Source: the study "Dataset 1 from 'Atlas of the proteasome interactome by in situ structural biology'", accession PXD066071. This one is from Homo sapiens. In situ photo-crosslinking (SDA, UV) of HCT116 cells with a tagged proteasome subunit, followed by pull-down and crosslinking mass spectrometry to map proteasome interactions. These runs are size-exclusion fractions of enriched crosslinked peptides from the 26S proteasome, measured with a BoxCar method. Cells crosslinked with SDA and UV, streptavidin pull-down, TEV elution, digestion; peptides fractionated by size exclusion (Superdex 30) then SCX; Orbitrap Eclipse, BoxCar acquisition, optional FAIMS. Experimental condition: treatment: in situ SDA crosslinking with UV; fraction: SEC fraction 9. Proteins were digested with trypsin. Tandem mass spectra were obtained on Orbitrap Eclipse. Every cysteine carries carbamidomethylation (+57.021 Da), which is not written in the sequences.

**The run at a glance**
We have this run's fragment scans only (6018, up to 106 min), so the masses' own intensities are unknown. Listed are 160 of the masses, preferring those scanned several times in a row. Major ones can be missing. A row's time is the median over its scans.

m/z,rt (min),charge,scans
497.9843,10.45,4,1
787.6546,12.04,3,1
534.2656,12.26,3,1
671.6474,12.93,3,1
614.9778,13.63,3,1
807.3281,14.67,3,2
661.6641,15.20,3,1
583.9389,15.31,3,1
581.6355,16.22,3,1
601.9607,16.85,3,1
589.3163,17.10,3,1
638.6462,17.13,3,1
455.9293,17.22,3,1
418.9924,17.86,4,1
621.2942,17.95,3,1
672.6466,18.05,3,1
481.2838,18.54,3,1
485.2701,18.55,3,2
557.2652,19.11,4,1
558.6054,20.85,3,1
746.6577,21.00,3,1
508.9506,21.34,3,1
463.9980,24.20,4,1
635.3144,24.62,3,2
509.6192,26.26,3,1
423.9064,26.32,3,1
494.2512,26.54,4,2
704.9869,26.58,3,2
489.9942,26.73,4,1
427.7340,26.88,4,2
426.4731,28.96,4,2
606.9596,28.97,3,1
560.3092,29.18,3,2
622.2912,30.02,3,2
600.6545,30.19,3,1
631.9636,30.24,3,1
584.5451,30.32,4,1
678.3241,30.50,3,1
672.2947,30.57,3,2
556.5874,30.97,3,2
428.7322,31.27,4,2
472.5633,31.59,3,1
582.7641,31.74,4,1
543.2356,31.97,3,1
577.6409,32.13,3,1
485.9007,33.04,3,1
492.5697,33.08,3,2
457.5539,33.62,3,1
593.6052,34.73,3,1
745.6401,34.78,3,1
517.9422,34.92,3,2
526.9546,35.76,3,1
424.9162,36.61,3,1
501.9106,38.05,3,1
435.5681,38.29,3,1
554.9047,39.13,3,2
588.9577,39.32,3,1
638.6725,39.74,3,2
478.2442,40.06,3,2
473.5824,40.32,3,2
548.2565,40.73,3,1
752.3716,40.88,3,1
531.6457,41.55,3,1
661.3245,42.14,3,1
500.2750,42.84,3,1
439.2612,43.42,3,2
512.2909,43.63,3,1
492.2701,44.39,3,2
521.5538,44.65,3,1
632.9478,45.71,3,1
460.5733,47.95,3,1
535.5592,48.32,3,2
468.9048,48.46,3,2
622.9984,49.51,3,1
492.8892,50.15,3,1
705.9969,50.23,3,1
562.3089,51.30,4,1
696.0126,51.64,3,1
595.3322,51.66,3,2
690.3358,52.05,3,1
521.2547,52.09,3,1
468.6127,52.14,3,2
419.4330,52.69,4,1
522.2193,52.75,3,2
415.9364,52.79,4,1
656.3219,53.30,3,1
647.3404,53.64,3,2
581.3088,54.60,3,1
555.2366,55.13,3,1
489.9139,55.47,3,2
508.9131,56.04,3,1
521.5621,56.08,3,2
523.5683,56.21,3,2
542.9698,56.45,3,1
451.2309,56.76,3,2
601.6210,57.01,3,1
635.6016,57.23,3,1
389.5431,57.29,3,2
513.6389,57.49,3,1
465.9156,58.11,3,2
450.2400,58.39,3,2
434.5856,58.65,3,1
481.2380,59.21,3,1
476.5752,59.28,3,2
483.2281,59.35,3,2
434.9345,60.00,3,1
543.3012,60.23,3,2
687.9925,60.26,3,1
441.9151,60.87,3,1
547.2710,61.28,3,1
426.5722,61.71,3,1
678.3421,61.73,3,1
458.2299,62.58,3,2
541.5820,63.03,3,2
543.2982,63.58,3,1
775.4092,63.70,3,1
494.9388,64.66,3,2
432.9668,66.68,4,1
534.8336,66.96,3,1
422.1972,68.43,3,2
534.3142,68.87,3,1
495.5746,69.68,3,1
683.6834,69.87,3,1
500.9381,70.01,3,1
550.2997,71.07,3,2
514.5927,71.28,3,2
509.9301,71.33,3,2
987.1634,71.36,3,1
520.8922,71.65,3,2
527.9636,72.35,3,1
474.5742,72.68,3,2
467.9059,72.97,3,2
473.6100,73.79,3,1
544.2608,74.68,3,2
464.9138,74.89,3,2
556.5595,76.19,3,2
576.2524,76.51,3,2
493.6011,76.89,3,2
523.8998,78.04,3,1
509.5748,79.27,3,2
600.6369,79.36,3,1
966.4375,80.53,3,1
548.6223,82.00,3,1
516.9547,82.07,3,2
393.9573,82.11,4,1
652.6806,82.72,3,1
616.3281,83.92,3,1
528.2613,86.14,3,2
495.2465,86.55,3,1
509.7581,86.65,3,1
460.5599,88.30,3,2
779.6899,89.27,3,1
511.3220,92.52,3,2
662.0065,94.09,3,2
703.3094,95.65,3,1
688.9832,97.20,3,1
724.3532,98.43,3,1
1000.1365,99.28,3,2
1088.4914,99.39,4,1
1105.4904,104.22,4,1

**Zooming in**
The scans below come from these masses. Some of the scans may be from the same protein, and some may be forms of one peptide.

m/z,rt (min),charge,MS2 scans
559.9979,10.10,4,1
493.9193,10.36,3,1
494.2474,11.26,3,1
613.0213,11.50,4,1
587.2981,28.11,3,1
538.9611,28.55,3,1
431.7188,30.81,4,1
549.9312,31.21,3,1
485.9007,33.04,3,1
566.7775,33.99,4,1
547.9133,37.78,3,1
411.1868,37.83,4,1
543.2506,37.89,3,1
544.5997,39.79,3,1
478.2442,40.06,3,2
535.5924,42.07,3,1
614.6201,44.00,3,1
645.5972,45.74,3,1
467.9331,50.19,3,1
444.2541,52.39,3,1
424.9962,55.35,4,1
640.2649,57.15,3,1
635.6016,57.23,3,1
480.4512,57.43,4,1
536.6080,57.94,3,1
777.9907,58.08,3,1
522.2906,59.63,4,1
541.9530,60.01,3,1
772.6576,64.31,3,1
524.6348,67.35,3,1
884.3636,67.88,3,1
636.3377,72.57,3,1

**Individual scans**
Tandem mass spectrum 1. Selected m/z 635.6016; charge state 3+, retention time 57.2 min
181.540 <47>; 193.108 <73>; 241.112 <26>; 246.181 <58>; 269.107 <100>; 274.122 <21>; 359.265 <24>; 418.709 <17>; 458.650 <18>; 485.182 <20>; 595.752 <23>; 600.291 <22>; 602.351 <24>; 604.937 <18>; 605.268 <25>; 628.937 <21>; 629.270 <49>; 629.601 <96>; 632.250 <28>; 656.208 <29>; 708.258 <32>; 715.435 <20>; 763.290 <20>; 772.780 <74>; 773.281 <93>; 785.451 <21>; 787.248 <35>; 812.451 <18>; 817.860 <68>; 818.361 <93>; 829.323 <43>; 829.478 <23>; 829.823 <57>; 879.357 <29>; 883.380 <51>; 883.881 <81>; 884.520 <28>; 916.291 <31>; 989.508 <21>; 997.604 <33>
Candidate peptides: {"HMSEFMECNLNELVK + an aluminium ion in place of three protons (+23.958 Da) (site open)": 0.90}
Source protein: Proteasome subunit alpha type-1 (PSMA1, P25786)
Fragment annotation: y2 (246.181) | y3 (359.265) | y5 (602.351) | y6 (715.435) | y7 (829.478) | y8 (989.508) | b2 (269.107) | b4 (485.182) | b5 (632.250) | b6 (763.290) | b7 (916.291) | b7²⁺ (458.650) | y7-NH3 (812.451) | a2 (241.112) | precursor-H2O³⁺ (629.601)

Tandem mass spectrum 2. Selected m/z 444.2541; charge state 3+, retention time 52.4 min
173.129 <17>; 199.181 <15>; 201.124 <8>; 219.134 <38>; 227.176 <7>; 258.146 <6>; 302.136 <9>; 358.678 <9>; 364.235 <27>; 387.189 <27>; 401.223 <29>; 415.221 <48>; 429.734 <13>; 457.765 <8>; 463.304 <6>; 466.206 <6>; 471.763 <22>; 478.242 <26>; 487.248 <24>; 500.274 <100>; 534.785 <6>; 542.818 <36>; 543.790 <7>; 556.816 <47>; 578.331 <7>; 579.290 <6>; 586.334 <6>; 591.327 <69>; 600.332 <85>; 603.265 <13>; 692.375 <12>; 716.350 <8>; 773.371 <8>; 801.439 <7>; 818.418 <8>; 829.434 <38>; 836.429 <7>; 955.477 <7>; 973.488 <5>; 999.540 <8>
Candidate peptides: {"ILHVDNHIGISI": 0.99}
Source protein: Proteasome subunit alpha type-1 (PSMA1, P25786)
Fragment annotation: y2 (219.134) | b2 (227.176) | b3 (364.235) | b4 (463.304) | b5 (578.331) | b6 (692.375) | b7 (829.434) | b7²⁺ (415.221) | b8²⁺ (471.763) | b9 (999.540) | b9²⁺ (500.274) | b10²⁺ (556.816) | b11²⁺ (600.332) | y2-H2O (201.124) | y10-H2O²⁺ (543.790) | b11-H2O²⁺ (591.327) | a2 (199.181) | a7 (801.439) | internal GIS (258.146) | internal HVDN (466.206)

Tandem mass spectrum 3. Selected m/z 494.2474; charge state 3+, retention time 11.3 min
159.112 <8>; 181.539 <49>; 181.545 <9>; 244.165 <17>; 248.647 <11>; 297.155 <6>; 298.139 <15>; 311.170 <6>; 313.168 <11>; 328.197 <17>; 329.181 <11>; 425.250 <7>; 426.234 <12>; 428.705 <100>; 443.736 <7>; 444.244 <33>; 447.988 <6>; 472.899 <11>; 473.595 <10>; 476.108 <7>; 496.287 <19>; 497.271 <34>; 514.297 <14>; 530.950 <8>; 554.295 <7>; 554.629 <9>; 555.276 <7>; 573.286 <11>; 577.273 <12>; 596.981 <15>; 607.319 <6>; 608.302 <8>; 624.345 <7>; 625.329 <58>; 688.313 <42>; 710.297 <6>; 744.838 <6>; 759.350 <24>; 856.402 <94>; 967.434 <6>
Candidate peptides: {"KAQPAQ[+0.9840]PADEPAEK": 0.98}
Source protein: Proteasome subunit alpha type-1 (PSMA1, P25786)
Fragment annotation: y4 (444.244) | y5 (573.286) | y6 (688.313) | y7 (759.350) | y8 (856.402) | y8²⁺ (428.705) | y11²⁺ (577.273) | b3 (328.197) | b4 (425.250) | b5 (496.287) | b5²⁺ (248.647) | b6 (625.329) | b6²⁺ (313.168) | y3-H2O (329.181) | y4-H2O (426.234) | y5-H2O (555.276) | y9-H2O (967.434) | b3-NH3 (311.170) | b6-H2O (607.319) | b6-NH3 (608.302) | internal AQP (297.155) | internal PAQ[+0.9840] (298.139)

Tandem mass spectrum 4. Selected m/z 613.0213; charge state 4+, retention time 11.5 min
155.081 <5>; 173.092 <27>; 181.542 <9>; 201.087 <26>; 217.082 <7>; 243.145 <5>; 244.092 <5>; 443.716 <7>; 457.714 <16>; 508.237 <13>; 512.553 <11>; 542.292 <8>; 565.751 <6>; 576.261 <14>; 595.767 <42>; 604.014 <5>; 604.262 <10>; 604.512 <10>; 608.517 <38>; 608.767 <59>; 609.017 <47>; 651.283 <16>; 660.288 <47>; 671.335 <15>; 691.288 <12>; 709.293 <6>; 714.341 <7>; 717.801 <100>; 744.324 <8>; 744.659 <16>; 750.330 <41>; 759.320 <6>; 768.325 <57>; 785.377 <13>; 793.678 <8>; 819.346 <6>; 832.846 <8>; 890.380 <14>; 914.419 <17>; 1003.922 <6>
Candidate peptides: {"AENKVENETDEGDKAQDGENEK": 0.99}
Source protein: SWI/SNF complex subunit SMARCC1 (SMARCC1, Q92922)
Fragment annotation: y5 (576.261) | y6 (691.288) | y7 (819.346) | y8 (890.380) | y11²⁺ (595.767) | y12²⁺ (660.288) | y13²⁺ (717.801) | y14²⁺ (768.325) | y14³⁺ (512.553) | y15²⁺ (832.846) | y18²⁺ (1003.922) | y20³⁺ (750.330) | b2 (201.087) | b5 (542.292) | b6 (671.335) | b7 (785.377) | b8 (914.419) | b8²⁺ (457.714) | b9²⁺ (508.237) | b10²⁺ (565.751) | y12-H2O²⁺ (651.283) | y13-NH3²⁺ (709.293) | y14-H2O²⁺ (759.320) | a2 (173.092) | precursor-H2O⁴⁺ (608.517) | precursor-NH3⁴⁺ (608.767) | internal TD (217.082) | internal NK (243.145) | internal EN (244.092) | precursor-NH3⁴⁺ 13C (609.017)

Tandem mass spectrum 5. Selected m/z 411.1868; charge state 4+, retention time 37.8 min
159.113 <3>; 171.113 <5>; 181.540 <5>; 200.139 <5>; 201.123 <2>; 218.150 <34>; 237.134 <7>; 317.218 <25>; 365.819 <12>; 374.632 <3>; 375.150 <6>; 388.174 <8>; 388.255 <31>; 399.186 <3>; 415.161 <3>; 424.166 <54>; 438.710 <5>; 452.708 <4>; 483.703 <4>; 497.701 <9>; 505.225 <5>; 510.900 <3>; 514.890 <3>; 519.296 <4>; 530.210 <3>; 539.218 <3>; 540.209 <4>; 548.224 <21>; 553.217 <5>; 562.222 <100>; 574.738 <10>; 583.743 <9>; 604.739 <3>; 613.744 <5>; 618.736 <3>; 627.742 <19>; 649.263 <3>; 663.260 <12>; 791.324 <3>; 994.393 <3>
Candidate peptides: {"VHVTQEDFEMAVAK plus a calcium ion in place of two protons (+37.947 Da), site not determined": 0.90}
Source protein: 26S proteasome regulatory subunit 8 (PSMC5, P62195)
Fragment annotation: y2 (218.150) | y3 (317.218) | y3²⁺ (159.113) | y4 (388.255) | y5 (519.296) | y9²⁺ (539.218) | y13³⁺ (514.890) | b2 (237.134) | b7²⁺ (424.166) | b8 (994.393) | b8²⁺ (497.701) | b9²⁺ (562.222) | b10²⁺ (627.742) | b11²⁺ (663.260) | y2-H2O (200.139) | y2-NH3 (201.123) | y9-H2O²⁺ (530.210) | b7-H2O²⁺ (415.161) | b9-H2O²⁺ (553.217) | b10-H2O²⁺ (618.736) | internal AV (171.113)

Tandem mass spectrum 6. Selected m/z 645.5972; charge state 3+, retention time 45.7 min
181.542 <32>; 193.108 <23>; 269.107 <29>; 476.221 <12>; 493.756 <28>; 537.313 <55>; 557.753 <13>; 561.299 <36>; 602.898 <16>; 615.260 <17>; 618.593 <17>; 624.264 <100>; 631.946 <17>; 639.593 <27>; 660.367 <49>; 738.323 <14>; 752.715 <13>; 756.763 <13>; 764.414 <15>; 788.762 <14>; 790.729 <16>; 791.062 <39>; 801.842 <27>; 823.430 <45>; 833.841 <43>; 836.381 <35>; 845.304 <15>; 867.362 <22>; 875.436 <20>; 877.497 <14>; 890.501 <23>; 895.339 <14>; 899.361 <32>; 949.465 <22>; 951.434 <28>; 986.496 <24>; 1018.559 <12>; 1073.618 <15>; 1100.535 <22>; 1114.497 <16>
Candidate peptides: no peptide assigned

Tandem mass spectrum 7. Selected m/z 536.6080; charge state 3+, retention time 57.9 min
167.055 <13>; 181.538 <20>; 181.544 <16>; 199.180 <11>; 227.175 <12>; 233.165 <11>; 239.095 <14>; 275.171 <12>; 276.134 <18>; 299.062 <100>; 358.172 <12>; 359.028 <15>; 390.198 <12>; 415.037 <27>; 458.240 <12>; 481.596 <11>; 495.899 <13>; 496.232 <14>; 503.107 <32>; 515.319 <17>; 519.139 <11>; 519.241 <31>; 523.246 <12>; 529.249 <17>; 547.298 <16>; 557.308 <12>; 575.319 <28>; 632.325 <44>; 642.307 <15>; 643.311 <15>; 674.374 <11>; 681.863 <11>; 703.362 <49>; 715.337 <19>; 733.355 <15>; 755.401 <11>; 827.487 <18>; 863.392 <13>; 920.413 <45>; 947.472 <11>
Candidate peptides: {"FQSIVIGCALEDQK": 0.99}
Source protein: BAG family molecular chaperone regulator 2 (BAG2, O95816)
Fragment annotation: y2 (275.171) | y3 (390.198) | y4 (519.241) | y5 (632.325) | y6 (703.362) | y7 (863.392) | y8 (920.413) | b2 (276.134) | b5 (575.319) | b4-H2O (458.240) | b5-H2O (557.308)

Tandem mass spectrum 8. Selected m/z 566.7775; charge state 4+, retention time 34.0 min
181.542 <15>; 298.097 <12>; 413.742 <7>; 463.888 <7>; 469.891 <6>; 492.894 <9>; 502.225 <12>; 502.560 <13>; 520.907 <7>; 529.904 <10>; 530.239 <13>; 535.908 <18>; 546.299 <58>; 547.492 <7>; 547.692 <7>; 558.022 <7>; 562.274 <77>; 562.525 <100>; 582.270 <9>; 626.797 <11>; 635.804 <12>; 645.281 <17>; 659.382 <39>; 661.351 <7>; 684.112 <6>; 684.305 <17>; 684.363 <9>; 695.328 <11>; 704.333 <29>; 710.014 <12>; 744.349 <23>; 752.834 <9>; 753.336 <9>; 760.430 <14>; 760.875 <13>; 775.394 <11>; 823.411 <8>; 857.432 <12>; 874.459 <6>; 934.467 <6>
Candidate peptides: {"HCVTFVLHEEDHTLGNSLR": 0.99}
Source protein: DNA-directed RNA polymerases I and III subunit RPAC2 (POLR1D, P0DPB6)
Fragment annotation: y5 (546.299) | y6 (659.382) | y7 (760.430) | y11²⁺ (635.804) | y12²⁺ (704.333) | y12³⁺ (469.891) | y13²⁺ (760.875) | y16²⁺ (934.467) | b2 (298.097) | b5 (645.281) | b6 (744.349) | b7 (857.432) | b9²⁺ (562.274) | b10²⁺ (626.797) | b11²⁺ (684.305) | b12²⁺ (752.834) | b12³⁺ (502.225) | b13³⁺ (535.908) | y12-H2O²⁺ (695.328) | precursor-NH3⁴⁺ (562.525) | b12³⁺ 13C (502.560) | b12²⁺ 13C (753.336)
Likely interfering peptide: AHLMEIQVNGGTVAEK/3 at m/z 566.29, with b5 (582.270) | y7 (661.351) | y8 (775.394) | b7 (823.411) | y9 (874.459)

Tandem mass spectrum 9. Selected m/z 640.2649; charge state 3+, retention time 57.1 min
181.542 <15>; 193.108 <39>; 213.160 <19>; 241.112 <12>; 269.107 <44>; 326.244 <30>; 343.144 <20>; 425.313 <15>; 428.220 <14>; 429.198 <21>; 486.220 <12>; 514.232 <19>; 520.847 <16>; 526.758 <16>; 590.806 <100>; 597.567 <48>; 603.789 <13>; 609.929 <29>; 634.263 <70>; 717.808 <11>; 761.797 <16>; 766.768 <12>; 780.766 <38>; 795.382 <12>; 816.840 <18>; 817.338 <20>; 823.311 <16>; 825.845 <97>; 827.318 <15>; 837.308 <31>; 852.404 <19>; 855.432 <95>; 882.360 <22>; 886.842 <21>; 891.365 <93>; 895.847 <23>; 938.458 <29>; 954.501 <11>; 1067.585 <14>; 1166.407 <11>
Candidate peptides: unidentified

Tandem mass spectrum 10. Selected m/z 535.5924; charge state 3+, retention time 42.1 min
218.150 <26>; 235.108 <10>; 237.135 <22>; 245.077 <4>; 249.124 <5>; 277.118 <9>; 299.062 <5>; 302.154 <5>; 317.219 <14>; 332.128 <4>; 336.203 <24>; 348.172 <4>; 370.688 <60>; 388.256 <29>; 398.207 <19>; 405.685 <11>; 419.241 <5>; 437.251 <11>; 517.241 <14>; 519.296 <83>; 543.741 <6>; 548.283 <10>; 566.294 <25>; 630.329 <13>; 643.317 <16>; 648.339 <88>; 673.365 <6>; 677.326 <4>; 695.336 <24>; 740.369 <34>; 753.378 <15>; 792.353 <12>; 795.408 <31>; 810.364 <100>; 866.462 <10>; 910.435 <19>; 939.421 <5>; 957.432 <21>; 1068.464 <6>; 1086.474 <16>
Relative to scan 5, this peptide measures about 36.96 Da lighter. Shared peaks include scan 5's b2, y2, y3, y4 and y5. Shifted by that mass, divided by the ion's charge: scan 5's b7²⁺ to 405.685, b8 to 957.432, b9²⁺ to 543.741.
Candidate peptides: {"VHVTQ[+0.9840]EDFEMAVAK": 0.95}
Source protein: 26S proteasome regulatory subunit 8 (PSMC5, P62195)
Fragment annotation: y2 (218.150) | y3 (317.219) | y4 (388.256) | y5 (519.296) | y6 (648.339) | y7 (795.408) | y7²⁺ (398.207) | y8 (910.435) | b2 (237.135) | b3 (336.203) | b4 (437.251) | b5 (566.294) | b6 (695.336) | b6²⁺ (348.172) | b7 (810.364) | b7²⁺ (405.685) | b8 (957.432) | b9 (1086.474) | b9²⁺ (543.741) | y6-H2O (630.329) | b4-H2O (419.241) | b5-H2O (548.283) | b6-H2O (677.326) | b7-H2O (792.353) | b8-H2O (939.421) | b9-H2O (1068.464) | internal ED (245.077) | internal FE-CO (249.124) | internal FE (277.118) | internal MAV (302.154) | internal EMA (332.128)

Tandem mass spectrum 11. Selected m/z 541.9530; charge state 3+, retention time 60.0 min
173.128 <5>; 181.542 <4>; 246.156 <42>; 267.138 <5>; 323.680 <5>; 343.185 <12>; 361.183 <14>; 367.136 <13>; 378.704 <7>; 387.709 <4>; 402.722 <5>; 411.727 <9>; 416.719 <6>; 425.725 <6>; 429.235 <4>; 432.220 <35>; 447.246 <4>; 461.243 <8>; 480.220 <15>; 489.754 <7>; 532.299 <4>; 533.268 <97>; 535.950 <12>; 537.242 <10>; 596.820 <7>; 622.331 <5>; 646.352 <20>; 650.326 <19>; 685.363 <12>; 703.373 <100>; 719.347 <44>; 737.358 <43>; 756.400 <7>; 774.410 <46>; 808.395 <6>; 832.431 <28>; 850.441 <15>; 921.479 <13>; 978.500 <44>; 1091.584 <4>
Candidate peptides: {"DNHIGISIAGLTADAR": 0.99}
Source protein: Proteasome subunit alpha type-1 (PSMA1, P25786)
Fragment annotation: y2 (246.156) | y3 (361.183) | y4 (432.220) | y5 (533.268) | y5²⁺ (267.138) | y6 (646.352) | y6²⁺ (323.680) | y7 (703.373) | y8 (774.410) | y8²⁺ (387.709) | b3 (367.136) | b4 (480.220) | b5 (537.242) | b6 (650.326) | b7 (737.358) | b8 (850.441) | b8²⁺ (425.725) | b9 (921.479) | b9²⁺ (461.243) | b10 (978.500) | b10²⁺ (489.754) | b11 (1091.584) | b12²⁺ (596.820) | y7-H2O (685.363) | y7-H2O²⁺ (343.185) | y8-H2O (756.400) | y8-H2O²⁺ (378.704) | b7-H2O (719.347) | b8-H2O (832.431) | b8-H2O²⁺ (416.719) | a6 (622.331) | precursor-H2O³⁺ (535.950)

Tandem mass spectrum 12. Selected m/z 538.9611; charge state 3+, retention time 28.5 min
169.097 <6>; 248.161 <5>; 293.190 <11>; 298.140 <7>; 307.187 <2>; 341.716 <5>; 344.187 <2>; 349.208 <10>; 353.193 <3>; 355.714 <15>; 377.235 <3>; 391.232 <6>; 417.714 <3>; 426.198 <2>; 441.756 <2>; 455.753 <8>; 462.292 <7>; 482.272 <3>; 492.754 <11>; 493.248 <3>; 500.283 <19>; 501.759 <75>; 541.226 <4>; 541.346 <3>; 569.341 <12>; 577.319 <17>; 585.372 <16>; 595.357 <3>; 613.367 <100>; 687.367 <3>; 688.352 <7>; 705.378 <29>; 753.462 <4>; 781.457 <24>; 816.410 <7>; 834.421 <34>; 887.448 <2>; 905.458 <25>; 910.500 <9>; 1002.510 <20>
Candidate peptides: {"LRETLPAEQDLTTK": 0.99}
Source protein: Proteasome subunit alpha type-1 (PSMA1, P25786)
Fragment annotation: y2 (248.161) | y3 (349.208) | y4 (462.292) | y5 (577.319) | y6 (705.378) | y6²⁺ (353.193) | y7 (834.421) | y7²⁺ (417.714) | y8 (905.458) | y9 (1002.510) | y9²⁺ (501.759) | b4 (500.283) | b5 (613.367) | b5²⁺ (307.187) | b6²⁺ (355.714) | b7 (781.457) | b7²⁺ (391.232) | b8 (910.500) | b8²⁺ (455.753) | y6-H2O (687.367) | y6-NH3 (688.352) | y6-H2O²⁺ (344.187) | y7-H2O (816.410) | y8-H2O (887.448) | y9-H2O²⁺ (492.754) | y9-NH3²⁺ (493.248) | b4-H2O (482.272) | b5-H2O (595.357) | a5 (585.372) | a7 (753.462) | internal PA (169.097) | internal PAE (298.140) | internal PAEQ (426.198) | internal PAEQD (541.226)

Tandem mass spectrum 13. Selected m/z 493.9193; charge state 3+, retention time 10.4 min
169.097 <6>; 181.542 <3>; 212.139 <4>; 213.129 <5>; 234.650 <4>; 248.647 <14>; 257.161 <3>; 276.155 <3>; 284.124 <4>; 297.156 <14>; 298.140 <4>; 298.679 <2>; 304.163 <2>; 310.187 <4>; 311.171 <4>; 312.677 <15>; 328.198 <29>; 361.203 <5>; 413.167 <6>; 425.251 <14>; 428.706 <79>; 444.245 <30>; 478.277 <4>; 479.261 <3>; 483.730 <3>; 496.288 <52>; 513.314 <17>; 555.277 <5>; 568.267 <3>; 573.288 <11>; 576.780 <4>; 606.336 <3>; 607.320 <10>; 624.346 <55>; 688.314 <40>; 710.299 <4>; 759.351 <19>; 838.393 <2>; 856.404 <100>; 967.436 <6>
Compared with scan 3, this peptide measures about 0.98 Da lighter. The peaks in common include that scan's b5, b5²⁺, y4, y5, y6, y7, y8 and y8²⁺. Moved by the same mass, divided by the ion's charge: that scan's b6 to 624.346, b6²⁺ to 312.677, y11²⁺ to 576.780.
Candidate peptides: {"KAQPAQPADEPAEK": 0.99}
Source protein: Proteasome subunit alpha type-1 (PSMA1, P25786)
Fragment annotation: y2 (276.155) | y4 (444.245) | y5 (573.288) | y6 (688.314) | y7 (759.351) | y8 (856.404) | y8²⁺ (428.706) | y11²⁺ (576.780) | b3 (328.198) | b4 (425.251) | b4²⁺ (213.129) | b5 (496.288) | b5²⁺ (248.647) | b6 (624.346) | b6²⁺ (312.677) | b7²⁺ (361.203) | y5-H2O (555.277) | y8-H2O (838.393) | y9-NH3 (967.436) | y9-H2O²⁺ (483.730) | y11-NH3²⁺ (568.267) | b3-H2O (310.187) | b3-NH3 (311.171) | b5-H2O (478.277) | b5-NH3 (479.261) | b6-H2O (606.336) | b6-NH3 (607.320) | b6-NH3²⁺ (304.163) | internal PA (169.097) | internal PAD (284.124) | internal AQP (297.156) | internal EPA (298.140) | internal PADE (413.167)

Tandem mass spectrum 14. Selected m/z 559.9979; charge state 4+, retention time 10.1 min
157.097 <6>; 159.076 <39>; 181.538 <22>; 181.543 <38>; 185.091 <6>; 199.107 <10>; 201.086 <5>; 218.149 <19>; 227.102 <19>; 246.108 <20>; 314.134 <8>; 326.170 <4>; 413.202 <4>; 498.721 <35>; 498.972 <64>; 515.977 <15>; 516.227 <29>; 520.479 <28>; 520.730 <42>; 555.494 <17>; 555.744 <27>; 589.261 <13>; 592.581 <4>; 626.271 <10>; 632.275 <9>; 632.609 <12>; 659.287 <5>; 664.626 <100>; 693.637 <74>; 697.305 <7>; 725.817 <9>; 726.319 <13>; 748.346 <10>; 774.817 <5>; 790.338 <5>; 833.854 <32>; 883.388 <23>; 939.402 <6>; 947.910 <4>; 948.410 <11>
Candidate peptides: {"SASPEVSEGHENQHGQESEAK": 0.99}
Source protein: Ribonuclease H1 (RNASEH1, O60930)
Fragment annotation: y2 (218.149) | y7 (748.346) | y12²⁺ (697.305) | y13²⁺ (725.817) | y14²⁺ (790.338) | y15²⁺ (833.854) | y16²⁺ (883.388) | y16³⁺ (589.261) | y17²⁺ (947.910) | y17³⁺ (632.275) | y18³⁺ (664.626) | y19³⁺ (693.637) | y19⁴⁺ (520.479) | b2 (159.076) | b3 (246.108) | y9-NH3²⁺ (498.721) | y17-NH3²⁺ (939.402) | precursor-H2O⁴⁺ (555.494) | internal SP-CO (157.097) | internal SP (185.091) | internal PE-CO (199.107) | internal EA (201.086) | internal PE (227.102) | internal SPE (314.134) | internal PEV (326.170) | internal SPEV (413.202) | y19⁴⁺ 13C (520.730) | precursor-H2O⁴⁺ 13C (555.744) | y17³⁺ 13C (632.609) | y13²⁺ 13C (726.319)

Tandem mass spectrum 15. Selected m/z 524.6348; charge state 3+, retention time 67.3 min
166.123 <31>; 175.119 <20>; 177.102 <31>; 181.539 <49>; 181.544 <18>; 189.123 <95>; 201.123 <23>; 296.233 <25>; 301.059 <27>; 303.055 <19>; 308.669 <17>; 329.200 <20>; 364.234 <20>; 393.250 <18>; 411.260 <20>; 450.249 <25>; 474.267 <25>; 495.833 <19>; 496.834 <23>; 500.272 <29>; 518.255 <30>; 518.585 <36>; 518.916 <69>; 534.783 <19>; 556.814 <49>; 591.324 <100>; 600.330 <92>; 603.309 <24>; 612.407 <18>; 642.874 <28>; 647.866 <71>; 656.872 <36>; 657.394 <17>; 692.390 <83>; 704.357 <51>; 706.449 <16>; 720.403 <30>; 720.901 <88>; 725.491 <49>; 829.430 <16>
Relative to scan 2, this peptide measures about 241.14 Da heavier. Shared peaks include scan 2's b3, b7, b9²⁺, b10²⁺ and b11²⁺.
Candidate peptides: {"ILHVDNHIGISIAGL": 0.99}
Source protein: Proteasome subunit alpha type-1 (PSMA1, P25786)
Fragment annotation: y2 (189.123) | b3 (364.234) | b7 (829.430) | b9²⁺ (500.272) | b10²⁺ (556.814) | b11²⁺ (600.330) | b12²⁺ (656.872) | b13²⁺ (692.390) | b14²⁺ (720.901) | b11-H2O²⁺ (591.324) | b12-H2O²⁺ (647.866) | internal IS (201.123)

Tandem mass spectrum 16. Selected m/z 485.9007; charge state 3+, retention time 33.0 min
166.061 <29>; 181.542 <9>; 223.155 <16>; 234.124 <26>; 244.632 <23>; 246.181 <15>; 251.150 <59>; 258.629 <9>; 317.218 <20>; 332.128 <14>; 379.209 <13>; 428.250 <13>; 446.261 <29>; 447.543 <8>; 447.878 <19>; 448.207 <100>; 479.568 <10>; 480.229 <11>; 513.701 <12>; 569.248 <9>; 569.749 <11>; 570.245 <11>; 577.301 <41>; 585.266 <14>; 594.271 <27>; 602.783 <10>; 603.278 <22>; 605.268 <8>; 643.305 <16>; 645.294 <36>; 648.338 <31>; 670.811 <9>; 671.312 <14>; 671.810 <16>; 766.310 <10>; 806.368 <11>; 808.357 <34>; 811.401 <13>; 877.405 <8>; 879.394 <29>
Candidate peptides: {"IHQIEYAMEAVK, carrying an aluminium ion in place of three protons (+23.958 Da) at an undetermined site": 0.90}
Source protein: Proteasome subunit alpha type-1 (PSMA1, P25786)
Fragment annotation: y2 (246.181) | y3 (317.218) | y4 (446.261) | y5 (577.301) | y6 (648.338) | y7 (811.401) | y10²⁺ (603.278) | y11²⁺ (671.810) | y11³⁺ (448.207) | b2 (251.150) | b3 (379.209) | b5 (645.294) | b6 (808.357) | b7 (879.394) | b9²⁺ (570.245) | y4-H2O (428.250) | y10-H2O²⁺ (594.271) | a2 (223.155) | precursor-NH3³⁺ (480.229) | internal AME (332.128)

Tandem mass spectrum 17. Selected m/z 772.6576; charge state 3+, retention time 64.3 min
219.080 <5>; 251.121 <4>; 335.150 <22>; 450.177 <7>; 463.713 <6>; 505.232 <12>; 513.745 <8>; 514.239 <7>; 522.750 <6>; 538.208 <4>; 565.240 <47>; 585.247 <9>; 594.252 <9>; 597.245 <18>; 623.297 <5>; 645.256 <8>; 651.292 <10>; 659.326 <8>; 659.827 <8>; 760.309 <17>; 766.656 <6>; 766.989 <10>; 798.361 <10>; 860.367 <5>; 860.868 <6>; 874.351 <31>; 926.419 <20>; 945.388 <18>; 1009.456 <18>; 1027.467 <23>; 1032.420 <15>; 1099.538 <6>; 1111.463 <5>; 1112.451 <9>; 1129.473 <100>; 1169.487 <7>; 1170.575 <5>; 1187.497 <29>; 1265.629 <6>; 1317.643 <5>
Candidate peptides: {"DMGPHIFQTCPSANYFDCR": 0.99}
Source protein: Proteasome subunit alpha type-1 (PSMA1, P25786)
Fragment annotation: y2 (335.150) | y3 (450.177) | y4 (597.245) | y5 (760.309) | y6 (874.351) | y7 (945.388) | y8 (1032.420) | y9 (1129.473) | y9²⁺ (565.240) | y10²⁺ (645.256) | b5 (538.208) | b6 (651.292) | b7 (798.361) | b8 (926.419) | b8²⁺ (463.713) | b9 (1027.467) | b9²⁺ (514.239) | b10 (1187.497) | b10²⁺ (594.252) | b15²⁺ (860.367) | y9-H2O (1111.463) | y9-NH3 (1112.451) | b9-H2O (1009.456) | b9-H2O²⁺ (505.232) | b10-H2O (1169.487) | b10-H2O²⁺ (585.247) | a2 (219.080) | a6 (623.297) | precursor-H2O³⁺ (766.656) | precursor-NH3³⁺ (766.989) | b15²⁺ 13C (860.868)

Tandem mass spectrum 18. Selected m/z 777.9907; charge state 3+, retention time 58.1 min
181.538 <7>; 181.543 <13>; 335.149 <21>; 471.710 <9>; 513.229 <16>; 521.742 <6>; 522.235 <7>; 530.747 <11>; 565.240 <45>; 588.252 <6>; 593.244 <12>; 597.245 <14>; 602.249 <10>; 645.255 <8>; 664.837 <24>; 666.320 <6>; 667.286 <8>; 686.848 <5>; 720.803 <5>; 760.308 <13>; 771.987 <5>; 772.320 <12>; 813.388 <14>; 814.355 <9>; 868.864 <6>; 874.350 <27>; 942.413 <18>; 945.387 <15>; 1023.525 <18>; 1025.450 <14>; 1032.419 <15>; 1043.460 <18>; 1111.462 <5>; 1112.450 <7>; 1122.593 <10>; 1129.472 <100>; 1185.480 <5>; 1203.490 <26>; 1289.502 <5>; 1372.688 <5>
Against scan 17, the neutral mass is about 16.00 Da heavier. Recurring here: that scan's y4, y5, y6, y7, y8, y9, y9²⁺ and y10²⁺. Shifted by that mass, divided by the ion's charge: that scan's b6 to 667.286, b7 to 814.355, b8 to 942.413, b8²⁺ to 471.710, b9 to 1043.460.
Candidate peptides: {"DM[+15.9949]GPHIFQTCPSANYFDCR": 0.95}
Source protein: Proteasome subunit alpha type-1 (PSMA1, P25786)
Fragment annotation: y2 (335.149) | y4 (597.245) | y5 (760.308) | y6 (874.350) | y7 (945.387) | y8 (1032.419) | y9 (1129.472) | y9²⁺ (565.240) | y10 (1289.502) | y10²⁺ (645.255) | b6 (667.286) | b7 (814.355) | b8 (942.413) | b8²⁺ (471.710) | b9 (1043.460) | b9²⁺ (522.235) | b10 (1203.490) | b10²⁺ (602.249) | y9-H2O (1111.462) | y9-NH3 (1112.450) | b9-H2O (1025.450) | b9-H2O²⁺ (513.229) | b10-H2O (1185.480) | b10-H2O²⁺ (593.244) | b13-H2O²⁺ (720.803) | precursor-H2O³⁺ (771.987) | precursor-NH3³⁺ (772.320)

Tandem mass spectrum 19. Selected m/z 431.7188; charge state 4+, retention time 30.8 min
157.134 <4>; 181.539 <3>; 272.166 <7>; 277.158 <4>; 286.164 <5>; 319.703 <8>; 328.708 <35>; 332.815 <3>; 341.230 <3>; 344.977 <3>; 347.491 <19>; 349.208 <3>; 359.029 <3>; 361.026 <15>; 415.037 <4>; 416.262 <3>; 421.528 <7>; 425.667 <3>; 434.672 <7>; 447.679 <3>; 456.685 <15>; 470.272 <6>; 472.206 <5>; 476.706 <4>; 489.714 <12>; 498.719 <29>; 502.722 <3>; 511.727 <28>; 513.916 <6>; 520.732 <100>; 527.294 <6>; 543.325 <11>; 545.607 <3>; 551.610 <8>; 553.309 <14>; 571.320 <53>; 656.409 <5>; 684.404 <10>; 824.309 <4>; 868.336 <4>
Candidate peptides: {"ALRETLPAEQDLTTK with a calcium ion in place of two protons (+37.947 Da); the site is not settled": 0.90}
Source protein: Proteasome subunit alpha type-1 (PSMA1, P25786)
Fragment annotation: y3 (349.208) | y8²⁺ (472.206) | y9²⁺ (520.732) | y13³⁺ (513.916) | y14³⁺ (551.610) | b3 (341.230) | b4 (470.272) | b5 (571.320) | b5²⁺ (286.164) | b6 (684.404) | y9-H2O²⁺ (511.727) | b5-H2O (553.309) | b5-H2O²⁺ (277.158) | a2 (157.134) | a5 (543.325) | a6 (656.409)

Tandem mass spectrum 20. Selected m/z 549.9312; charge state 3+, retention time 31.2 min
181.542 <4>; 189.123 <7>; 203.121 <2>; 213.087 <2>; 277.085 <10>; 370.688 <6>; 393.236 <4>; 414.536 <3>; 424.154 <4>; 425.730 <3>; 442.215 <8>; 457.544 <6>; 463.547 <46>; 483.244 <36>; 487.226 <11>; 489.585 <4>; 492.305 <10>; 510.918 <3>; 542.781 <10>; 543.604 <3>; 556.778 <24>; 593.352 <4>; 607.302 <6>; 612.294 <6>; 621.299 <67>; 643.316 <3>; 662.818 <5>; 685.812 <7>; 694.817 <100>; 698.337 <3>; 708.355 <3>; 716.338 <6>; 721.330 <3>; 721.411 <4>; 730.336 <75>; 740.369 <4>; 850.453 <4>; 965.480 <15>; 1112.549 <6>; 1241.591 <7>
Candidate peptides: {"RVHVTQEDFEM[+15.9949]AVA": 0.99}
Source protein: 26S proteasome regulatory subunit 8 (PSMC5, P62195)
Fragment annotation: y2 (189.123) | b3 (393.236) | b4 (492.305) | b5 (593.352) | b6 (721.411) | b7 (850.453) | b7²⁺ (425.730) | b8 (965.480) | b8²⁺ (483.244) | b9 (1112.549) | b9²⁺ (556.778) | b10 (1241.591) | b10²⁺ (621.299) | b11²⁺ (694.817) | b12²⁺ (730.336) | b10-H2O²⁺ (612.294) | b11-H2O²⁺ (685.812) | b12-H2O²⁺ (721.330) | internal EM[+15.9949] (277.085) | internal FEM[+15.9949] (424.154)

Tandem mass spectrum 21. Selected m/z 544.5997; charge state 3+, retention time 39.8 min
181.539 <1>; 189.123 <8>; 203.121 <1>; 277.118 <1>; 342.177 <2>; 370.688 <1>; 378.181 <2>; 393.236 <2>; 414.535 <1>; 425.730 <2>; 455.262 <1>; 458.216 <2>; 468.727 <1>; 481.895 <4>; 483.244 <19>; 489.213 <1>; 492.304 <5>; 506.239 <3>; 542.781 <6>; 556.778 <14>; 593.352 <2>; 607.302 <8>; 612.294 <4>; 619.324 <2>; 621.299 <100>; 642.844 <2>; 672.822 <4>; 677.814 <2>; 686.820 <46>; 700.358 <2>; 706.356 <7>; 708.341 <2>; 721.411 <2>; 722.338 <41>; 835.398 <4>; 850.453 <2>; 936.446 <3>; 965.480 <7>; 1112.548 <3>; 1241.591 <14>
Against scan 20, this peptide measures about 15.99 Da lighter. Shared peaks include scan 20's b7²⁺, b8, b8²⁺, b9, b9²⁺, b10, b10²⁺ and y2. Moved by the same mass, divided by the ion's charge: scan 20's b11²⁺ to 686.820, b12²⁺ to 722.338.
Candidate peptides: {"RVHVTQEDFEMAVA": 0.99}
Source protein: 26S proteasome regulatory subunit 8 (PSMC5, P62195)
Fragment annotation: y2 (189.123) | b3 (393.236) | b4 (492.304) | b5 (593.352) | b6 (721.411) | b7 (850.453) | b7²⁺ (425.730) | b8 (965.480) | b8²⁺ (483.244) | b9 (1112.548) | b9²⁺ (556.778) | b10 (1241.591) | b10²⁺ (621.299) | b11²⁺ (686.820) | b12²⁺ (722.338) | b10-H2O²⁺ (612.294) | b11-H2O²⁺ (677.814) | internal FE (277.118)

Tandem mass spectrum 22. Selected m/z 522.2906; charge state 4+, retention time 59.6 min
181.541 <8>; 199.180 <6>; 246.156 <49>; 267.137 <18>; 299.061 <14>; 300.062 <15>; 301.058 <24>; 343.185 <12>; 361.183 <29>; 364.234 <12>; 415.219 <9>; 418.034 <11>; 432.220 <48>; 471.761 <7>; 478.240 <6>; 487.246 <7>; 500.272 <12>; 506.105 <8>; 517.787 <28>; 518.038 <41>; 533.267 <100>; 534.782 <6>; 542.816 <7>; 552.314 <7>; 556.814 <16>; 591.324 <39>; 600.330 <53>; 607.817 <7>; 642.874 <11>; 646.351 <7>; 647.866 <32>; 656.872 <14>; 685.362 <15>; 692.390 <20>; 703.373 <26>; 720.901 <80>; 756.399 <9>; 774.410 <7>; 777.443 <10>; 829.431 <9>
Relative to scan 11, the neutral mass is about 462.30 Da heavier. Shared peaks include scan 11's y2, y3, y4, y5, y5²⁺, y6, y7 and y8. Shifted by that mass, divided by the ion's charge: scan 11's b3 to 829.431 (b7 here), b8²⁺ to 656.872 (b12²⁺ here), b9²⁺ to 692.390 (b13²⁺ here), b10²⁺ to 720.901 (b14²⁺ here).
Candidate peptides: {"ILHVDNHIGISIAGLTADAR": 0.99}
Source protein: Proteasome subunit alpha type-1 (PSMA1, P25786)
Fragment annotation: y2 (246.156) | y3 (361.183) | y4 (432.220) | y5 (533.267) | y5²⁺ (267.137) | y6 (646.351) | y7 (703.373) | y8 (774.410) | b3 (364.234) | b7 (829.431) | b7²⁺ (415.219) | b8²⁺ (471.761) | b9²⁺ (500.272) | b10²⁺ (556.814) | b11²⁺ (600.330) | b12²⁺ (656.872) | b13²⁺ (692.390) | b14²⁺ (720.901) | b15²⁺ (777.443) | b16³⁺ (552.314) | y7-H2O (685.362) | y7-H2O²⁺ (343.185) | y8-H2O (756.399) | b11-H2O²⁺ (591.324) | b12-H2O²⁺ (647.866) | a2 (199.180) | precursor-H2O⁴⁺ (517.787) | precursor-NH3⁴⁺ (518.038)

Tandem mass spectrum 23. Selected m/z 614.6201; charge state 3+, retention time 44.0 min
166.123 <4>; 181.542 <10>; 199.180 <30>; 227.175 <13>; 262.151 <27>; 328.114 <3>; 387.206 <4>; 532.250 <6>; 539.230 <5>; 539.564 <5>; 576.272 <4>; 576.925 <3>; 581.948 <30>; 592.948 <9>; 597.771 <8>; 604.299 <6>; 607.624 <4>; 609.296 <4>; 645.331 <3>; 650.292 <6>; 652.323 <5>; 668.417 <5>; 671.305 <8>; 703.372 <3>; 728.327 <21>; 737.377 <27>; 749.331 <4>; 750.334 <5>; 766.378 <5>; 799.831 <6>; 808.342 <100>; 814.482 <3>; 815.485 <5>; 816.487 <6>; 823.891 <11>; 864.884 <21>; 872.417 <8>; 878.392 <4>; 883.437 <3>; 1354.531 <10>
Candidate peptides: {"LLCNFMRQECLDSR": 0.99}
Source protein: Proteasome subunit alpha type-1 (PSMA1, P25786)
Fragment annotation: y2 (262.151) | y5 (650.292) | y8²⁺ (532.250) | y9²⁺ (597.771) | y10²⁺ (671.305) | y11²⁺ (728.327) | y12²⁺ (808.342) | y12³⁺ (539.230) | y13²⁺ (864.884) | y13³⁺ (576.925) | b2 (227.175) | b3 (387.206) | y12-NH3²⁺ (799.831) | a2 (199.180) | y12³⁺ 13C (539.564)

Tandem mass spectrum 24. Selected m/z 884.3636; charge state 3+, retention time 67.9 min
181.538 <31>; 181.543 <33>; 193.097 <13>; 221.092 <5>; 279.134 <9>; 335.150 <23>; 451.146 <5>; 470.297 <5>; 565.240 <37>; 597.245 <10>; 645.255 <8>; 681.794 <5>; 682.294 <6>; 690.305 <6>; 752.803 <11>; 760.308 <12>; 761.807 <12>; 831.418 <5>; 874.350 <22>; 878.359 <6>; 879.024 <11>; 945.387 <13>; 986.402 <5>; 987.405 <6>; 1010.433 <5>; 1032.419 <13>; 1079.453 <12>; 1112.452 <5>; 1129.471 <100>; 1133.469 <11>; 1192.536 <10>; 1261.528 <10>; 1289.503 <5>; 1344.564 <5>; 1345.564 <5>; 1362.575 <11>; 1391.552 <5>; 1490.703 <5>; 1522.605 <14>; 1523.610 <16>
Against scan 17, this peptide measures about 335.12 Da heavier. Recurring here: that scan's y4, y5, y6, y7, y8, y9, y9²⁺ and y10²⁺. Shifted by that mass, divided by the ion's charge: scan 17's b6 to 986.402 (b9 here), b7 to 1133.469 (b10 here), b8 to 1261.528 (b11 here), b9 to 1362.575 (b12 here), b9²⁺ to 681.794 (b12²⁺ here).
Candidate peptides: {"GYDDMGPHIFQTCPSANYFDCR": 0.99}
Source protein: Proteasome subunit alpha type-1 (PSMA1, P25786)
Fragment annotation: y2 (335.150) | y4 (597.245) | y5 (760.308) | y6 (874.350) | y7 (945.387) | y8 (1032.419) | y9 (1129.471) | y9²⁺ (565.240) | y10 (1289.503) | y10²⁺ (645.255) | b2 (221.092) | b4 (451.146) | b9 (986.402) | b10 (1133.469) | b11 (1261.528) | b12 (1362.575) | b12²⁺ (681.794) | b13 (1522.605) | b13²⁺ (761.807) | y9-NH3 (1112.452) | b12-H2O (1344.564) | b13-H2O²⁺ (752.803) | a2 (193.097) | precursor-H2O³⁺ (878.359) | b12²⁺ 13C (682.294) | b12-H2O 13C (1345.564) | b13 13C (1523.610)

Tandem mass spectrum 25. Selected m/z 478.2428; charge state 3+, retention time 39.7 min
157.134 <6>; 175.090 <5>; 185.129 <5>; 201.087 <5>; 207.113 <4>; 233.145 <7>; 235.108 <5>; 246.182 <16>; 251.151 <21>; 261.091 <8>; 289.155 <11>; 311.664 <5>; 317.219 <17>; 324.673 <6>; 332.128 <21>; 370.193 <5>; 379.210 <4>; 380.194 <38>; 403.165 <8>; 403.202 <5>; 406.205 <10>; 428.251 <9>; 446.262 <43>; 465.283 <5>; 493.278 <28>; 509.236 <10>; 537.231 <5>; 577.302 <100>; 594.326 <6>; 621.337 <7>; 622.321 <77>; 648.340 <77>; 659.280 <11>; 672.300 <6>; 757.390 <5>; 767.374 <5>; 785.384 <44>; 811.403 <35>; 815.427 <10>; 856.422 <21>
Relative to scan 16, the neutral mass is about 22.97 Da lighter. Recurring here: scan 16's b2, y2, y3, y4, y5, y6 and y7. Shifted by that mass: scan 16's b5 to 622.321, b6 to 785.384, b7 to 856.422.
Candidate peptides: {"IHQ[+0.9840]IEYAMEAVK": 0.98}
Source protein: Proteasome subunit alpha type-1 (PSMA1, P25786)
Fragment annotation: y2 (246.182) | y3 (317.219) | y4 (446.262) | y5 (577.302) | y5²⁺ (289.155) | y6 (648.340) | y6²⁺ (324.673) | y7 (811.403) | y7²⁺ (406.205) | b2 (251.151) | b3 (380.194) | b4 (493.278) | b5 (622.321) | b5²⁺ (311.664) | b6 (785.384) | b7 (856.422) | y4-H2O (428.251) | b6-H2O (767.374) | a4 (465.283) | a5 (594.326) | a6 (757.390) | internal EA (201.087) | internal YA-CO (207.113) | internal YA (235.108) | internal ME (261.091) | internal AME (332.128) | internal AMEA (403.165) | internal HQ[+0.9840]IE (509.236)

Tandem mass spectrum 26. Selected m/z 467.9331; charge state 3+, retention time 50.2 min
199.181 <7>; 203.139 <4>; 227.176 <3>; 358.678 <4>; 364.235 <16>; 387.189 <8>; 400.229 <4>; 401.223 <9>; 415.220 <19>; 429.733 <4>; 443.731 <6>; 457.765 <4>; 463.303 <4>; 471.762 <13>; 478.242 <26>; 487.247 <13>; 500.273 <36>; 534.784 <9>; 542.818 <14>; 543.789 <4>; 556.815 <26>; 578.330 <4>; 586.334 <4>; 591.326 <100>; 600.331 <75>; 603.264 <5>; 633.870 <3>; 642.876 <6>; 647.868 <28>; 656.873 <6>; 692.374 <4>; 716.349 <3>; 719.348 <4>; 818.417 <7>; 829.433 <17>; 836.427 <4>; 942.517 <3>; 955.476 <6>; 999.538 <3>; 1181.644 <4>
Against scan 2, the neutral mass is about 71.04 Da heavier. Recurring here: scan 2's b6, b7, b7²⁺, b8²⁺, b9, b9²⁺, b10²⁺ and b11²⁺.
Candidate peptides: {"ILHVDNHIGISIA": 0.99}
Source protein: Proteasome subunit alpha type-1 (PSMA1, P25786)
Fragment annotation: y2 (203.139) | b2 (227.176) | b3 (364.235) | b4 (463.303) | b5 (578.330) | b6 (692.374) | b7 (829.433) | b7²⁺ (415.220) | b8 (942.517) | b8²⁺ (471.762) | b9 (999.538) | b9²⁺ (500.273) | b10²⁺ (556.815) | b11²⁺ (600.331) | b12²⁺ (656.873) | b11-H2O (1181.644) | b11-H2O²⁺ (591.326) | b12-H2O²⁺ (647.868) | a2 (199.181)

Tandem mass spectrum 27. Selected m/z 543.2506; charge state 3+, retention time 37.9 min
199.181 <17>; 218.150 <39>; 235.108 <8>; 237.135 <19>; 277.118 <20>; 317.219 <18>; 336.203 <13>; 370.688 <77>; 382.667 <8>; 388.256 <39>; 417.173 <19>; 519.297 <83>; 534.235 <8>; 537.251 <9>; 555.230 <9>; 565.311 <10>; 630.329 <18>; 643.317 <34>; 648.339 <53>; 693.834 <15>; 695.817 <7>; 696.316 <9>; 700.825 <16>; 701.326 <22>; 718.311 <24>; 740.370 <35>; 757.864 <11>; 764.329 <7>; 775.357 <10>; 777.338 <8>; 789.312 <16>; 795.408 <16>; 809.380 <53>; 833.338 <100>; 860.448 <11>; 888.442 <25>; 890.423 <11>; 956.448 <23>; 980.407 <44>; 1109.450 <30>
Against scan 5, this peptide measures about 13.99 Da lighter. Shared peaks include that scan's b2, y2, y3, y4 and y5. Moved by the same mass, divided by the ion's charge: scan 5's b7²⁺ to 417.173, b8 to 980.407, b9²⁺ to 555.230.
Candidate peptides: {"VHVTQEDFEMAVAK, carrying an aluminium ion in place of three protons (+23.958 Da) at an undetermined site": 0.90}
Source protein: 26S proteasome regulatory subunit 8 (PSMC5, P62195)
Fragment annotation: y2 (218.150) | y3 (317.219) | y4 (388.256) | y5 (519.297) | y6 (648.339) | y7 (795.408) | y12²⁺ (696.316) | b2 (237.135) | b3 (336.203) | b5 (565.311) | b6 (718.311) | b7 (833.338) | b7²⁺ (417.173) | b8 (980.407) | b9 (1109.450) | b9²⁺ (555.230) | y6-H2O (630.329) | precursor-H2O³⁺ (537.251) | internal FE (277.118)

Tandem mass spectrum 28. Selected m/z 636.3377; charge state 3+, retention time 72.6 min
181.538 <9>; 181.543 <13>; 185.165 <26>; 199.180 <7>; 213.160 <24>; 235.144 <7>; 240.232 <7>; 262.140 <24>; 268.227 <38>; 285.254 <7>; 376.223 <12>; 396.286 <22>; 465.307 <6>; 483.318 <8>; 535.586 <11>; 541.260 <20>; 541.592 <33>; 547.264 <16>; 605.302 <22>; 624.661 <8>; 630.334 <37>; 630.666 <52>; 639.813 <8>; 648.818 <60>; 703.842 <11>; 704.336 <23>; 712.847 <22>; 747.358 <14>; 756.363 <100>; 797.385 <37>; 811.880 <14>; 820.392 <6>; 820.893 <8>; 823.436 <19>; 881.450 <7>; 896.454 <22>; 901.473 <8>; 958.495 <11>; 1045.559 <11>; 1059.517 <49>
Candidate peptides: none found

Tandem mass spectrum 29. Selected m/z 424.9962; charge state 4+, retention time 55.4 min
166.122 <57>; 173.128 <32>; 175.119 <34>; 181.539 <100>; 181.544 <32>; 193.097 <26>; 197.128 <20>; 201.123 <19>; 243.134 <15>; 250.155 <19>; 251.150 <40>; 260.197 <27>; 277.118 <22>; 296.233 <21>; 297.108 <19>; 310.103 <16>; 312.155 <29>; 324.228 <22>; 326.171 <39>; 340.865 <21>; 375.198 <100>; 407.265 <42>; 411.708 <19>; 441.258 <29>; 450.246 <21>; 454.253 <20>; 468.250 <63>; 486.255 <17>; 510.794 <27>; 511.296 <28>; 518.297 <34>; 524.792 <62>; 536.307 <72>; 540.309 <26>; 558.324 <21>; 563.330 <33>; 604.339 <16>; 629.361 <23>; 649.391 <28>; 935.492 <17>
Candidate peptides: {"IHQALKEDILEFIK": 0.99}
Source protein: Cullin-5 (CUL5, Q93034)
Fragment annotation: y2 (260.197) | y3 (407.265) | y4 (536.307) | y5 (649.391) | b2 (251.150) | b4 (450.246) | b5 (563.330) | b8 (935.492) | b8²⁺ (468.250) | b9²⁺ (524.792) | y4-H2O (518.297) | internal LKED (486.255)

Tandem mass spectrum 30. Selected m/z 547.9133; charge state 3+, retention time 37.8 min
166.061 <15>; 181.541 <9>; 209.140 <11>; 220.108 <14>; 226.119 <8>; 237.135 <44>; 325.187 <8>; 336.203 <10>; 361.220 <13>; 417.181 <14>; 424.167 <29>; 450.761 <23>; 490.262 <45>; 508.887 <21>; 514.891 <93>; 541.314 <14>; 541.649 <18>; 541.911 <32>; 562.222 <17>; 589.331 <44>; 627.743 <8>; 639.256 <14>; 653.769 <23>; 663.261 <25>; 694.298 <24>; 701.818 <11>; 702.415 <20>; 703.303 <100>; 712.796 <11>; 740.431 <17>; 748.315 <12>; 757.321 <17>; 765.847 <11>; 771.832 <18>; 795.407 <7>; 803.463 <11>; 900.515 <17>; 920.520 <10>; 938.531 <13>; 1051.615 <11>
The same neutral mass as scan 5, at another charge and at about the same time. The peaks in common include that scan's b2, b7²⁺, b9²⁺, b10²⁺, b11²⁺ and y13³⁺.
Candidate peptides: {"VHVTQEDFEMAVAK with a calcium ion in place of two protons (+37.947 Da); the site is not settled": 0.90}
Source protein: 26S proteasome regulatory subunit 8 (PSMC5, P62195)
Fragment annotation: y7 (795.407) | y11²⁺ (653.769) | y12²⁺ (703.303) | y13²⁺ (771.832) | y13³⁺ (514.891) | b2 (237.135) | b3 (336.203) | b7²⁺ (424.167) | b9²⁺ (562.222) | b10²⁺ (627.743) | b11²⁺ (663.261) | b12²⁺ (712.796) | b13²⁺ (748.315) | y12-H2O²⁺ (694.298) | a2 (209.140) | precursor-H2O³⁺ (541.911)

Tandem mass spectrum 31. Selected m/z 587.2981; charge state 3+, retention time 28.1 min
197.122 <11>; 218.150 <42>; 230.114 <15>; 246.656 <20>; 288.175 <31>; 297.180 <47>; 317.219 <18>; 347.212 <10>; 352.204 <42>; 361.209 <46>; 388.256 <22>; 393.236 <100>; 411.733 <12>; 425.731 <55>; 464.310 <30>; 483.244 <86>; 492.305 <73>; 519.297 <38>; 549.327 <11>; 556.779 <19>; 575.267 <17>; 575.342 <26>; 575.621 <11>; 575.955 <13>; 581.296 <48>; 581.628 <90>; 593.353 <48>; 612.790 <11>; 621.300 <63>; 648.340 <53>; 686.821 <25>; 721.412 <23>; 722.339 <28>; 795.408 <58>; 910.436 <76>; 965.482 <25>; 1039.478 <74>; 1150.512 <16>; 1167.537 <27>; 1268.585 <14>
Relative to scan 21, this peptide measures about 128.10 Da heavier. Recurring here: that scan's b6, b7²⁺, b8, b8²⁺, b9²⁺, b10²⁺, b11²⁺ and b12²⁺. Shifted by that mass: scan 21's y2 to 317.219 (y3 here).
Candidate peptides: {"RVHVTQEDFEMAVAK": 0.99}
Source protein: 26S proteasome regulatory subunit 8 (PSMC5, P62195)
Fragment annotation: y2 (218.150) | y3 (317.219) | y4 (388.256) | y5 (519.297) | y6 (648.340) | y7 (795.408) | y8 (910.436) | y9 (1039.478) | y10 (1167.537) | y11 (1268.585) | b3 (393.236) | b3²⁺ (197.122) | b4 (492.305) | b4²⁺ (246.656) | b5 (593.353) | b5²⁺ (297.180) | b6 (721.412) | b6²⁺ (361.209) | b7²⁺ (425.731) | b8 (965.482) | b8²⁺ (483.244) | b9²⁺ (556.779) | b10²⁺ (621.300) | b11²⁺ (686.821) | b12²⁺ (722.339) | y10-NH3 (1150.512) | y10-H2O²⁺ (575.267) | b5-H2O (575.342) | b5-H2O²⁺ (288.175) | b6-H2O²⁺ (352.204) | b10-NH3²⁺ (612.790) | a4 (464.310) | precursor-H2O³⁺ (581.296) | precursor-NH3³⁺ (581.628) | internal TQ (230.114)

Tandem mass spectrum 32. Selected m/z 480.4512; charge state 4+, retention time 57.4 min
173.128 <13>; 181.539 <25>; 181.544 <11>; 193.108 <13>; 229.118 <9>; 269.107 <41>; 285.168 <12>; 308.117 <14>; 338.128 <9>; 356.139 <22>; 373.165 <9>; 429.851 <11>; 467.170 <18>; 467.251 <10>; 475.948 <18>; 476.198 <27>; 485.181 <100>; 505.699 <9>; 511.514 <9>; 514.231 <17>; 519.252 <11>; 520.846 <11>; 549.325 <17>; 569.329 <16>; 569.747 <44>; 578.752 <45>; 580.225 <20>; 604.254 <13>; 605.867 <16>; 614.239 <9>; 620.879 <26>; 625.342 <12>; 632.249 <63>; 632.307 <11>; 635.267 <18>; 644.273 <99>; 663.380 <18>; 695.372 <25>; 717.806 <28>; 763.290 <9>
Candidate peptides: {"HMSEFMECNLNELVK plus a calcium ion in place of two protons (+37.947 Da), site not determined": 0.40, "anything else": 0.60}
Source protein: Proteasome subunit alpha type-1 (PSMA1, P25786), if the peptide is right
Fragment annotation: y9²⁺ (578.752) | y10²⁺ (644.273) | y11²⁺ (717.806) | b2 (269.107) | b3 (356.139) | b4 (485.181) | b5 (632.249) | b6 (763.290) | y9-H2O²⁺ (569.747) | y10-H2O²⁺ (635.267) | b3-H2O (338.128) | b4-H2O (467.170) | b5-H2O (614.239) | a5 (604.254) | precursor-H2O⁴⁺ (475.948) | precursor-NH3⁴⁺ (476.198)

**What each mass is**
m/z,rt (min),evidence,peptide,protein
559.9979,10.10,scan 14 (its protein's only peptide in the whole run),SASPEVSEGHENQHGQESEAK,RNASEH1 (rests on one peptide)
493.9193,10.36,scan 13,KAQPAQPADEPAEK,PSMA1
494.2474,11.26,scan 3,KAQPAQ[+0.9840]PADEPAEK,PSMA1
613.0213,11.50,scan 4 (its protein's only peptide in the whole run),AENKVENETDEGDKAQDGENEK,SMARCC1 (rests on one peptide)
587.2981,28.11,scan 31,RVHVTQEDFEMAVAK,PSMC5
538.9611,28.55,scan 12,LRETLPAEQDLTTK,PSMA1
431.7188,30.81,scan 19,"ALRETLPAEQDLTTK plus a calcium ion in place of two protons (+37.947 Da), site not determined",PSMA1
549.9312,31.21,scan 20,RVHVTQEDFEM[+15.9949]AVA,PSMC5
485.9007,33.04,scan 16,"IHQIEYAMEAVK, carrying an aluminium ion in place of three protons (+23.958 Da) at an undetermined site",PSMA1
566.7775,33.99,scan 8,HCVTFVLHEEDHTLGNSLR,POLR1D
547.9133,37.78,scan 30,VHVTQEDFEMAVAK with a calcium ion in place of two protons (+37.947 Da) (unlocalised),PSMC5
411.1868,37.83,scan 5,"VHVTQEDFEMAVAK plus a calcium ion in place of two protons (+37.947 Da), site not determined",PSMC5
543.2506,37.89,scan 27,"VHVTQEDFEMAVAK, carrying an aluminium ion in place of three protons (+23.958 Da) at an undetermined site",PSMC5
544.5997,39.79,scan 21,RVHVTQEDFEMAVA,PSMC5
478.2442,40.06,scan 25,IHQ[+0.9840]IEYAMEAVK,PSMA1
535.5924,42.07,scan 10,VHVTQ[+0.9840]EDFEMAVAK,PSMC5
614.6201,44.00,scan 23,LLCNFMRQECLDSR,PSMA1
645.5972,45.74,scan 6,not assigned,-
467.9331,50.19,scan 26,ILHVDNHIGISIA,PSMA1
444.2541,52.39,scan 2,ILHVDNHIGISI,PSMA1
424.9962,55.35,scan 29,IHQALKEDILEFIK,CUL5
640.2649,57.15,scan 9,not assigned,-
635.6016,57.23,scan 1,HMSEFMECNLNELVK with an aluminium ion in place of three protons (+23.958 Da) (unlocalised),PSMA1
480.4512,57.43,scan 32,"HMSEFMECNLNELVK, carrying a calcium ion in place of two protons (+37.947 Da) at an undetermined site (only a guess)","PSMA1, if the peptide is right"
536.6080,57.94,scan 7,FQSIVIGCALEDQK,BAG2
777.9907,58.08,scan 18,DM[+15.9949]GPHIFQTCPSANYFDCR,PSMA1
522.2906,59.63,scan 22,ILHVDNHIGISIAGLTADAR,PSMA1
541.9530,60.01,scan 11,DNHIGISIAGLTADAR,PSMA1
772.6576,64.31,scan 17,DMGPHIFQTCPSANYFDCR,PSMA1
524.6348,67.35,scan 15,ILHVDNHIGISIAGL,PSMA1
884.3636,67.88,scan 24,GYDDMGPHIFQTCPSANYFDCR,PSMA1
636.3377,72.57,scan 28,not assigned,-

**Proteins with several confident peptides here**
- Scans 1, 2, 3, 11, 12, 13, 15, 16, 17, 18, 19, 22, 23, 24, 25 and 26: 13 peptides of Proteasome subunit alpha type-1 (PSMA1, P25786). These scans cover residues 19-30, 63-96, 136-157, 175-189, 194-208 and 243-256 of its 263 residues. Scan 32 may belong here too.
- Scans 5, 10, 20, 21, 27, 30 and 31: 3 peptides of 26S proteasome regulatory subunit 8 (PSMC5, P62195). These scans cover residues 375-389 of its 406 residues.